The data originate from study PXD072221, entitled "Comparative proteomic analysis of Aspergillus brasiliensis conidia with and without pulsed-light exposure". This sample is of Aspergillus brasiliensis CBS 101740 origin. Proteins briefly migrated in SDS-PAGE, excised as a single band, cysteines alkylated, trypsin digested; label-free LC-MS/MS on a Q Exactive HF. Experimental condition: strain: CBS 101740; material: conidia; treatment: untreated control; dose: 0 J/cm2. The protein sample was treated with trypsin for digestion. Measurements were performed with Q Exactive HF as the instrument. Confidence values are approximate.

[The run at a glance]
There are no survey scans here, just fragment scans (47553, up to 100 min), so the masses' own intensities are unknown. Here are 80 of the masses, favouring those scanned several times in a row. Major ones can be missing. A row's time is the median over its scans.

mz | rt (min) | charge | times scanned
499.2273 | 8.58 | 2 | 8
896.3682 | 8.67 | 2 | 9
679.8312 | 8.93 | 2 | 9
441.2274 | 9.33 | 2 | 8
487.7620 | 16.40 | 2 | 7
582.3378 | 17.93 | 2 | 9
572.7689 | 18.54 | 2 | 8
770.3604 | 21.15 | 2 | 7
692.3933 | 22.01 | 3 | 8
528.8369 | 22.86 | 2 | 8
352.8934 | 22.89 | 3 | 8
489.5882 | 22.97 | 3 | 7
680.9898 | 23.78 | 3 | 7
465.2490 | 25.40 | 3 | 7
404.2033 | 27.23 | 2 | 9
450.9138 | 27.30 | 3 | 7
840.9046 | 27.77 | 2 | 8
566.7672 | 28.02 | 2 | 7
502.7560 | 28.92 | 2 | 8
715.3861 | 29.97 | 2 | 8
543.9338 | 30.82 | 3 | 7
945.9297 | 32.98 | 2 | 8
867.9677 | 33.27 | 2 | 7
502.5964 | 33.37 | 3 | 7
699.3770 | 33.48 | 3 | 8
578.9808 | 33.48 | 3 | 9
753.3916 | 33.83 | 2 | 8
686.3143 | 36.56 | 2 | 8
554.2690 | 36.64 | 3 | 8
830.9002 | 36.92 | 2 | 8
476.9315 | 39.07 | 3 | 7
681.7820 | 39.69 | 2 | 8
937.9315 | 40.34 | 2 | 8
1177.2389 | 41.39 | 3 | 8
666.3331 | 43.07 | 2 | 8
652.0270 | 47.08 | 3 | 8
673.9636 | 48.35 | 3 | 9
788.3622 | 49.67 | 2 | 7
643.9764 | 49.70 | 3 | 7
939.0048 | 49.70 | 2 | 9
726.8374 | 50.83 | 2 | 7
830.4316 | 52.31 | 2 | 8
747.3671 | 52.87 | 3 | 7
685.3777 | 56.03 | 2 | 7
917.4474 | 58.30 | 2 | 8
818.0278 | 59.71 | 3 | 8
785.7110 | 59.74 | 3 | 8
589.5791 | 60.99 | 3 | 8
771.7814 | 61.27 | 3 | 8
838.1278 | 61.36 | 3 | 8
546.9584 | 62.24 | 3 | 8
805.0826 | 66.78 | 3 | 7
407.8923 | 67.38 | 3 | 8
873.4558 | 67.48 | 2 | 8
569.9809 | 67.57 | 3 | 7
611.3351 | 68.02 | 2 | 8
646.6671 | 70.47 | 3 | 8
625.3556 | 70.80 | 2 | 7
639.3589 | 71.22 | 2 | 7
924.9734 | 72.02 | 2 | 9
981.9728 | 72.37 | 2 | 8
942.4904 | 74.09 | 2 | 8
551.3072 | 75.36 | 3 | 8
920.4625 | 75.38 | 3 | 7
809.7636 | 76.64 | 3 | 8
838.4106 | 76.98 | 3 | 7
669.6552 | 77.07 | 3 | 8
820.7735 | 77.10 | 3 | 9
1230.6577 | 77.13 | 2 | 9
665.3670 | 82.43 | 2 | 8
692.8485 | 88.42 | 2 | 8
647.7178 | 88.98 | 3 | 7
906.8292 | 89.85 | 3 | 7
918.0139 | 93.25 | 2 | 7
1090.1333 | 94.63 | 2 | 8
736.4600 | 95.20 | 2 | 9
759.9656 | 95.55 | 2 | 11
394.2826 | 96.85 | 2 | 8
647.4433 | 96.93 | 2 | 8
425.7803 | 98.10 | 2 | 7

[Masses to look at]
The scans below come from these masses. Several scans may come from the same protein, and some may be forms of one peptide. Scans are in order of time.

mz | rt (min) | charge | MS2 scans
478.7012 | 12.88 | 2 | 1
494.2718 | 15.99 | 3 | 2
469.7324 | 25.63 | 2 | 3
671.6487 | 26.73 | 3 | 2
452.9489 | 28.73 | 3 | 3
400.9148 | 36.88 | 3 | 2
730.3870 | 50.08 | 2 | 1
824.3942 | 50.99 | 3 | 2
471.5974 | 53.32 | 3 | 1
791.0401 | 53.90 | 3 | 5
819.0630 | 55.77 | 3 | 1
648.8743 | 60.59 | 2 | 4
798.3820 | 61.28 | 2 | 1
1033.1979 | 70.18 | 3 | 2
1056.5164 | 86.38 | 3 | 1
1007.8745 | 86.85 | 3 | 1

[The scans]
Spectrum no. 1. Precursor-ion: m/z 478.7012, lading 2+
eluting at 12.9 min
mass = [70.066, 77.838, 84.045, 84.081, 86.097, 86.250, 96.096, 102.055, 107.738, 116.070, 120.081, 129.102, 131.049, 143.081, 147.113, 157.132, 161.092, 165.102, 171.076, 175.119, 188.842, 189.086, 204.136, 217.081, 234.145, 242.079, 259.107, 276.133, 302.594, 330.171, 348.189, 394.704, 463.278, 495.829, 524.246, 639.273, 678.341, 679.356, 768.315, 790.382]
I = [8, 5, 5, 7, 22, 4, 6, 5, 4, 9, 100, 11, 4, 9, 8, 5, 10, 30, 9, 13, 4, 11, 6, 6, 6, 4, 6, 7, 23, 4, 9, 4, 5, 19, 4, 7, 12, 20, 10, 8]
Likeliest peptide: STEDDFSR, probability 98%
Fragment assignments: immonium E-H2O = 84.045 | immonium E = 102.055 | immonium F = 120.081 | a2 = 161.092 | b2-H2O = 171.076 | y1 = 175.119 | b2 = 189.086 | y4 = 524.246 | y5 = 639.273 | y6 = 768.315

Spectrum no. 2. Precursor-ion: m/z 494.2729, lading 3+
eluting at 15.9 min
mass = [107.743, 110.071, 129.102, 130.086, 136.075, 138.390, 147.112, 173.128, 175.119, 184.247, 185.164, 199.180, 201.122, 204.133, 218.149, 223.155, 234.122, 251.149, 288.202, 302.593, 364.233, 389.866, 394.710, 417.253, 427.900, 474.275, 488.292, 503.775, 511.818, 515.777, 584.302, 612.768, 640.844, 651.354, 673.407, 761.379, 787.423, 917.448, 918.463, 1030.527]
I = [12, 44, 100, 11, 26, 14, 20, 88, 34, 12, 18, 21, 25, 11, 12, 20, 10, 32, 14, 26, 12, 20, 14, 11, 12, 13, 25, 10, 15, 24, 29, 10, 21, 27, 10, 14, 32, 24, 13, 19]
Likeliest peptide: SILHIEHYANKR, probability 99%
Fragment assignments: immonium H = 110.071 | immonium Y = 136.075 | a2 = 173.128 | y1 = 175.119 | b2 = 201.122 | internal LH-CO = 223.155 | internal LH = 251.149 | internal ILH = 364.233 | y6++ = 394.710 | y3 = 417.253 | y4 = 488.292 | y8++ = 515.777 | y9++ = 584.302 | y10++ = 640.844 | y5 = 651.354 | y7 = 917.448 | y8 = 1030.527

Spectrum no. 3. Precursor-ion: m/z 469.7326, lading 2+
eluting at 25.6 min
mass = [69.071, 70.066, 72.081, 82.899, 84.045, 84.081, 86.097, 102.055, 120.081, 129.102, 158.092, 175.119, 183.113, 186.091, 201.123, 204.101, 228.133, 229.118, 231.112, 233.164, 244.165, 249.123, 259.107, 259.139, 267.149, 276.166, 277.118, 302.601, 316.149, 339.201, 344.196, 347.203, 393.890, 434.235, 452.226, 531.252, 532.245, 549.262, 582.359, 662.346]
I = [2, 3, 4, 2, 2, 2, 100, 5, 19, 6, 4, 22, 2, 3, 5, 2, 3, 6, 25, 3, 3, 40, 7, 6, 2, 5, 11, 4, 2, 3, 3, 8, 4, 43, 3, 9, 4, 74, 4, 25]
Likeliest peptide: EFIDSATR, probability 99%
Fragment assignments: immonium E-H2O = 84.045 | immonium L/I = 86.097 | a1 = 102.055 | immonium F = 120.081 | y1-NH3 = 158.092 | y1 = 175.119 | internal ID-CO = 201.123 | internal ID = 229.118 | a2 = 249.123 | b2-H2O = 259.107 | y2-NH3 = 259.139 | y2 = 276.166 | b2 = 277.118 | internal IDS = 316.149 | y3 = 347.203 | y4 = 434.235 | y5-H2O = 531.252 | y5 = 549.262 | y6 = 662.346

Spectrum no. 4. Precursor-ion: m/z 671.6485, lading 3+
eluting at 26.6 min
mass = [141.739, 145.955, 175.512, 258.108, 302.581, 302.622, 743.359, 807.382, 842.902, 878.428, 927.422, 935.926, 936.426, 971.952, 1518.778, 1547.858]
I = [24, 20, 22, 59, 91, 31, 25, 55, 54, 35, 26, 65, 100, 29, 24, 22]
Likeliest peptide: AADAAQYREEFEAEREK, probability 90%
Fragment assignments: b3 = 258.108 | y11++ = 743.359 | y12++ = 807.382 | y13++ = 842.902 | y14++ = 878.428 | y15-NH3++ = 927.422 | y15++ = 935.926 | y15++ isotope = 936.426

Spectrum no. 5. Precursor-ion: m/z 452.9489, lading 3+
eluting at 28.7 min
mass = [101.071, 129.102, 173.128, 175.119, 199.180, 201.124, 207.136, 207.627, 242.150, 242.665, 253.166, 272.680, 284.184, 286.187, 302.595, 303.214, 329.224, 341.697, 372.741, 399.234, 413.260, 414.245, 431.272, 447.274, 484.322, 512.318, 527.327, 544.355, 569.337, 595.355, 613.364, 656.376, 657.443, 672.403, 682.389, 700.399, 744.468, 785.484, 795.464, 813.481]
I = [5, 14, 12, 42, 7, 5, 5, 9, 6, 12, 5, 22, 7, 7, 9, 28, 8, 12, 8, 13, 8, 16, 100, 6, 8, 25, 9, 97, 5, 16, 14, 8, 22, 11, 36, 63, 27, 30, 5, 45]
Likeliest peptide: IRELTSLIQKR, probability 99%
Fragment assignments: immonium Q = 101.071 | internal SL-CO = 173.128 | y1 = 175.119 | internal SL = 201.124 | y3-NH3++ = 207.627 | internal IQ = 242.150 | b2-NH3 = 253.166 | y4++ = 272.680 | y2-NH3 = 286.187 | y2 = 303.214 | y5++ = 329.224 | b6-H2O++ = 341.697 | y6++ = 372.741 | b3 = 399.234 | y3-H2O = 413.260 | y3-NH3 = 414.245 | y3 = 431.272 | precursor-NH3+++ = 447.274 | a4 = 484.322 | b4 = 512.318 | y4-NH3 = 527.327 | y4 = 544.355 | b5-H2O = 595.355 | b5 = 613.364 | y5 = 657.443 | a6 = 672.403 | b6-H2O = 682.389 | b6 = 700.399 | y6 = 744.468 | a7 = 785.484 | b7-H2O = 795.464 | b7 = 813.481

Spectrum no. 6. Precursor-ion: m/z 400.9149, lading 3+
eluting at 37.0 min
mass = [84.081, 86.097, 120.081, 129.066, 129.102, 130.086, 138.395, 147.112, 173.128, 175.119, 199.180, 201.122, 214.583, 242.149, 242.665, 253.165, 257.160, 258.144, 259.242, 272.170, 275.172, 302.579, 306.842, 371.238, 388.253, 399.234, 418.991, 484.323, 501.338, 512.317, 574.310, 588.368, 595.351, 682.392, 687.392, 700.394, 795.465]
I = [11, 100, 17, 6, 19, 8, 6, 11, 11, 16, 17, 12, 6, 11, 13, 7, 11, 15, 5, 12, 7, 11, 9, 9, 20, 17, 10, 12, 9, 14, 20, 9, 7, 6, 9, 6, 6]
Relative to scan 5, the neutral mass is about 156.10 Da lighter. Shared peaks include scan 5's b3, b4 and b6. Moved by the same mass: scan 5's y2 to 147.112 (y1 here), y3 to 275.172 (y2 here), y4 to 388.253 (y3 here), y5 to 501.338 (y4 here), y6 to 588.368 (y5 here).
Likeliest peptide: IRELTSLIQK, probability 99%
Fragment assignments: immonium K-NH3 = 84.081 | immonium L/I = 86.097 | y1-H2O = 129.102 | y1-NH3 = 130.086 | y1 = 147.112 | internal SL-CO = 173.128 | internal SL = 201.122 | internal IQ = 242.149 | b2-NH3 = 253.165 | y2-H2O = 257.160 | y2-NH3 = 258.144 | y2 = 275.172 | a3 = 371.238 | y3 = 388.253 | b3 = 399.234 | a4 = 484.323 | y4 = 501.338 | b4 = 512.317 | y5 = 588.368 | b5-H2O = 595.351 | b6-H2O = 682.392 | b6 = 700.394 | b7-H2O = 795.465

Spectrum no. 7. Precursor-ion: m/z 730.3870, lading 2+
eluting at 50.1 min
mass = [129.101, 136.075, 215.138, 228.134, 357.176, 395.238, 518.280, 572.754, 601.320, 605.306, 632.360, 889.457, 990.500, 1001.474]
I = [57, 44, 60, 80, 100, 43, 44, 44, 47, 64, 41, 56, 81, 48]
Likeliest peptide: LNELTANVSELEK, probability 99%
Fragment assignments: y1-H2O = 129.101 | internal LT = 215.138 | b2 = 228.134 | b3 = 357.176 | y4 = 518.280 | y5 = 605.306 | y8 = 889.457 | y9 = 990.500

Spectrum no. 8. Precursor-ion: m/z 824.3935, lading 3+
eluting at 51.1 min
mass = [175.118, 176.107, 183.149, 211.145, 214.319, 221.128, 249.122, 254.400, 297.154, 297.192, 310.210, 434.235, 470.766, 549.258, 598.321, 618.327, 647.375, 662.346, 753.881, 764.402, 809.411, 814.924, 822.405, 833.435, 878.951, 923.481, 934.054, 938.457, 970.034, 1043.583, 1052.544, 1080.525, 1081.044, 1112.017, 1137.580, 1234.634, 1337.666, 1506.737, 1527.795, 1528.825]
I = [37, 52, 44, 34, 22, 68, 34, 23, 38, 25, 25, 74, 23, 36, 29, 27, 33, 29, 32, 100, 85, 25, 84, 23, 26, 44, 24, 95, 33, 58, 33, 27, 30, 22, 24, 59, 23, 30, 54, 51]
Against scan 3, this peptide measures about 1532.71 Da heavier. Recurring here: that scan's y1, y4, y5 and y6.
Likeliest peptide: FTDGFM[Oxidation]IHSGQPAKEFIDSATR, probability 99%
Fragment assignments: y1 = 175.118 | a2 = 221.128 | b2 = 249.122 | internal QPA = 297.154 | internal PAK = 297.192 | y4 = 434.235 | y5 = 549.258 | y6 = 662.346 | y14++ = 753.881 | y7 = 809.411 | y15++ = 822.405 | y16++ = 878.951 | y8 = 938.457 | y20++ = 1112.017 | y10 = 1137.580 | y11 = 1234.634 | y14 = 1506.737

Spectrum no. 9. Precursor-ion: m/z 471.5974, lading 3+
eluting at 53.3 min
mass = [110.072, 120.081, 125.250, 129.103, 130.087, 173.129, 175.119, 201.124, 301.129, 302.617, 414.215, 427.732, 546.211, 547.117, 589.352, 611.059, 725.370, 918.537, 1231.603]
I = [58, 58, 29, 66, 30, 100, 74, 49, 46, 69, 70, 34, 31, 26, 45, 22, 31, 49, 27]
Likeliest peptide: unassigned

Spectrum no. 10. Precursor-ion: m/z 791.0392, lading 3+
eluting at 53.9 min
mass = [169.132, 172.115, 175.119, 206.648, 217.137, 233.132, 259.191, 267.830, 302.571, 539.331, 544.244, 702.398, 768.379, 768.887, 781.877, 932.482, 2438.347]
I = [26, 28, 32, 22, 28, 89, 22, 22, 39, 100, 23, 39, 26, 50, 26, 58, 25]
Likeliest peptide: no reliable match

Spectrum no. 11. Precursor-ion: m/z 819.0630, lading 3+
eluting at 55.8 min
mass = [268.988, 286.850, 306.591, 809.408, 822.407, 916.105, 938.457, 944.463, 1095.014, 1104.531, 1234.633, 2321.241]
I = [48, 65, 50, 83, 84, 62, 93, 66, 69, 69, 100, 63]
Against scan 8, this peptide measures about 15.99 Da lighter. Recurring here: that scan's y7, y8, y11 and y15++.
Likeliest peptide: FTDGFMIHSGQPAKEFIDSATR, probability 60% or another sequence or form, probability 40%
Fragment assignments: y7 = 809.408 | y15++ = 822.407 | y8 = 938.457 | y17++ = 944.463 | y20-H2O++ = 1095.014 | y11 = 1234.633

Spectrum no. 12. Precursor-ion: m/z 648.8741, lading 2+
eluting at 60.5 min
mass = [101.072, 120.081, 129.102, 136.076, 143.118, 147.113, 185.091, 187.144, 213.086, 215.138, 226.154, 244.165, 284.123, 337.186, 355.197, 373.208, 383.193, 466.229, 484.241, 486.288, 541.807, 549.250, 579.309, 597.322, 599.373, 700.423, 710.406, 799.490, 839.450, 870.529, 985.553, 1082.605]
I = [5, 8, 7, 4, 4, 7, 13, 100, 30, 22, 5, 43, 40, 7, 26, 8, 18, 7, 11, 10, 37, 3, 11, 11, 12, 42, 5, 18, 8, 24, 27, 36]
Likeliest peptide: TLPDAVTIIEPK, probability 99%
Fragment assignments: y1-H2O = 129.102 | y1 = 147.113 | internal PD-CO = 185.091 | a2 = 187.144 | internal PD = 213.086 | b2 = 215.138 | y2-H2O = 226.154 | y2 = 244.165 | internal PDA = 284.123 | y3-H2O = 355.197 | y3 = 373.208 | internal PDAV = 383.193 | internal PDAVT = 484.241 | y4 = 486.288 | y10++ = 541.807 | b6-H2O = 579.309 | b6 = 597.322 | y5 = 599.373 | y6 = 700.423 | y7 = 799.490 | y8 = 870.529 | y9 = 985.553 | y10 = 1082.605

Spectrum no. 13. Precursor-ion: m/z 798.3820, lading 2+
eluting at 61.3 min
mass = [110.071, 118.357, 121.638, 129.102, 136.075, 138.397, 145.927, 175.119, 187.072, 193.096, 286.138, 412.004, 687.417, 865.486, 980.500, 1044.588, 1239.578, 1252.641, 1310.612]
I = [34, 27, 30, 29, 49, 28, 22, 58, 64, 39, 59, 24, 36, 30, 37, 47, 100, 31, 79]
Likeliest peptide: DAVAGSDDVESVLYR, probability 90%
Fragment assignments: immonium Y = 136.075 | y1 = 175.119 | b2 = 187.072 | b3 = 286.138 | y7 = 865.486 | y8 = 980.500 | y11 = 1239.578 | y12 = 1310.612

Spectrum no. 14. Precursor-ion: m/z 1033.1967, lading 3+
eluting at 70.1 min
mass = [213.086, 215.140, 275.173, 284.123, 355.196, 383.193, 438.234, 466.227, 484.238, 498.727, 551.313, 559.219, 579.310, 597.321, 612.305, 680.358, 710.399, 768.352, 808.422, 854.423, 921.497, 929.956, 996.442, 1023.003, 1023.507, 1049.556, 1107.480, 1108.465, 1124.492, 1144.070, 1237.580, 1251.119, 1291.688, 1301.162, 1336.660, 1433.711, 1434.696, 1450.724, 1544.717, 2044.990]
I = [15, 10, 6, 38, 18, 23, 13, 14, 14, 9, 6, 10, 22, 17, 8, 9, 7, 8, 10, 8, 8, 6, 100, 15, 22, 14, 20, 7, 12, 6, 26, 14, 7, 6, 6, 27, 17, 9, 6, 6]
Compared with scan 12, the neutral mass is about 1800.83 Da heavier. The peaks in common include that scan's b2 and b6. Shifted by that mass: scan 12's y2 to 2044.990 (y18 here).
Likeliest peptide: TLPDAVTIIEPKEEQPVLQPMSQDYGAK, probability 90%
Fragment assignments: internal PD = 213.086 | b2 = 215.140 | y3 = 275.173 | internal PDA = 284.123 | internal EPK = 355.196 | internal PDAV = 383.193 | y4 = 438.234 | internal EPKE = 484.238 | y9++ = 498.727 | internal PMSQD = 559.219 | b6-H2O = 579.310 | b6 = 597.321 | b7-H2O = 680.358 | y7 = 768.352 | y9 = 996.442 | y18++ = 1023.003 | y18++ isotope = 1023.507 | y10-NH3 = 1107.480 | y10 = 1124.492 | y20++ = 1144.070 | y11 = 1237.580 | y22++ = 1251.119 | y12 = 1336.660 | y13 = 1433.711 | y14-NH3 = 1544.717 | y18 = 2044.990

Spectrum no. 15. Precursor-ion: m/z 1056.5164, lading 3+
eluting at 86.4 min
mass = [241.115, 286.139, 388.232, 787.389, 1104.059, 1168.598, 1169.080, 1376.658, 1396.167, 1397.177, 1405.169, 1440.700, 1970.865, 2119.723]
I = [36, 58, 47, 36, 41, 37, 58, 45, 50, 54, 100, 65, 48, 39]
Likeliest peptide: DAVAGSDDVESVLYRTESLLEEGNLDAAAR selected as M+2, probability 60% or another sequence or form, probability 40%
Fragment assignments: b3 = 286.139 | y4 = 388.232 | y20++ = 1104.059 | y21++ = 1168.598 | y25++ = 1376.658 | y26-H2O++ = 1396.167 | y26++ = 1405.169 | y27++ = 1440.700

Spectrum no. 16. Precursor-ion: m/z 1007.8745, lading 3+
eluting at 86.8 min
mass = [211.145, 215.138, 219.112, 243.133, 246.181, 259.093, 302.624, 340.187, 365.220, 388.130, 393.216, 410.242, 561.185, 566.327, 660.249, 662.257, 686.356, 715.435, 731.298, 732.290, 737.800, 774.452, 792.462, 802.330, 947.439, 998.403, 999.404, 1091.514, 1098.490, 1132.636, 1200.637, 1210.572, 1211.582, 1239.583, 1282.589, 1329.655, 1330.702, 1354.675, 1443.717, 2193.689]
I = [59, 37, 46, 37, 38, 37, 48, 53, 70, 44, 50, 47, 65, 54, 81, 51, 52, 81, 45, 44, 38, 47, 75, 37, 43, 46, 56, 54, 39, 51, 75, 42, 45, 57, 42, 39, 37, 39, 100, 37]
Likeliest peptide: QPAIPAITPLEFAQVNEGDEAIVQELVK selected as M+2, probability 60% or another sequence or form, probability 40%
Fragment assignments: y2 = 246.181 | internal PLE = 340.187 | b4-NH3 = 393.216 | b4 = 410.242 | internal PLEFAQ = 686.356 | y6 = 715.435 | b8-H2O = 774.452 | b8 = 792.462 | y11 = 1200.637 | y13 = 1443.717

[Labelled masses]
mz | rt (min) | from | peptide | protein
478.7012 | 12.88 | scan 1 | STEDDFSR | DUF676 domain-containing protein (A0A1L9URE2)
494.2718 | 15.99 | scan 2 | SILHIEHYANKR | DUF676 domain-containing protein (A0A1L9URE2)
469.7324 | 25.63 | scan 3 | EFIDSATR | 40S ribosomal protein S3 (A0A1L9UFR2)
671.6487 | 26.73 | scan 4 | AADAAQYREEFEAEREK | MICOS complex subunit MIC60 (A0A1L9UHW4)
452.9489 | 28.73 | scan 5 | IRELTSLIQKR | 40S ribosomal protein S3 (A0A1L9UFR2)
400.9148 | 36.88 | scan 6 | IRELTSLIQK | 40S ribosomal protein S3 (A0A1L9UFR2)
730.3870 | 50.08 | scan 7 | LNELTANVSELEK | MICOS complex subunit MIC60 (A0A1L9UHW4)
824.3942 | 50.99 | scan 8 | FTDGFM[Oxidation]IHSGQPAKEFIDSATR | 40S ribosomal protein S3 (A0A1L9UFR2)
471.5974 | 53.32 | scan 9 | unassigned | -
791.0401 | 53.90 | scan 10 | unassigned | -
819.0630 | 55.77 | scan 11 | FTDGFMIHSGQPAKEFIDSATR (uncertain) | 40S ribosomal protein S3 (A0A1L9UFR2), if the peptide is right
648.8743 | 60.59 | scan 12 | TLPDAVTIIEPK | 40S ribosomal protein S3 (A0A1L9UFR2)
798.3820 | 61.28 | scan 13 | DAVAGSDDVESVLYR | MICOS complex subunit MIC60 (A0A1L9UHW4)
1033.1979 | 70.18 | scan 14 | TLPDAVTIIEPKEEQPVLQPMSQDYGAK | 40S ribosomal protein S3 (A0A1L9UFR2)
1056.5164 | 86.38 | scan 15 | DAVAGSDDVESVLYRTESLLEEGNLDAAAR selected as M+2 (uncertain) | MICOS complex subunit MIC60 (A0A1L9UHW4), if the peptide is right
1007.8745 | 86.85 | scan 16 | QPAIPAITPLEFAQVNEGDEAIVQELVK selected as M+2 (uncertain) | MICOS complex subunit MIC60 (A0A1L9UHW4), if the peptide is right

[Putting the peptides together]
- Scans 1 and 2: 2 peptides of DUF676 domain-containing protein (ASPBRDRAFT_171236, A0A1L9URE2). These scans cover residues 130-137 and 297-308 of its 450 residues.
- Scans 3, 5, 6, 8, 12 and 14: 6 peptides of 40S ribosomal protein S3 (ASPBRDRAFT_155391, A0A1L9UFR2). These scans cover residues 69-79, 155-176 and 206-233 of its 266 residues. Scan 11 may belong here too.
- Scans 4, 7 and 13: 3 peptides of MICOS complex subunit MIC60 (ASPBRDRAFT_75860, A0A1L9UHW4). These scans cover residues 358-374, 432-444 and 561-575 of its 1825 residues. Scans 15 and 16 may belong here too.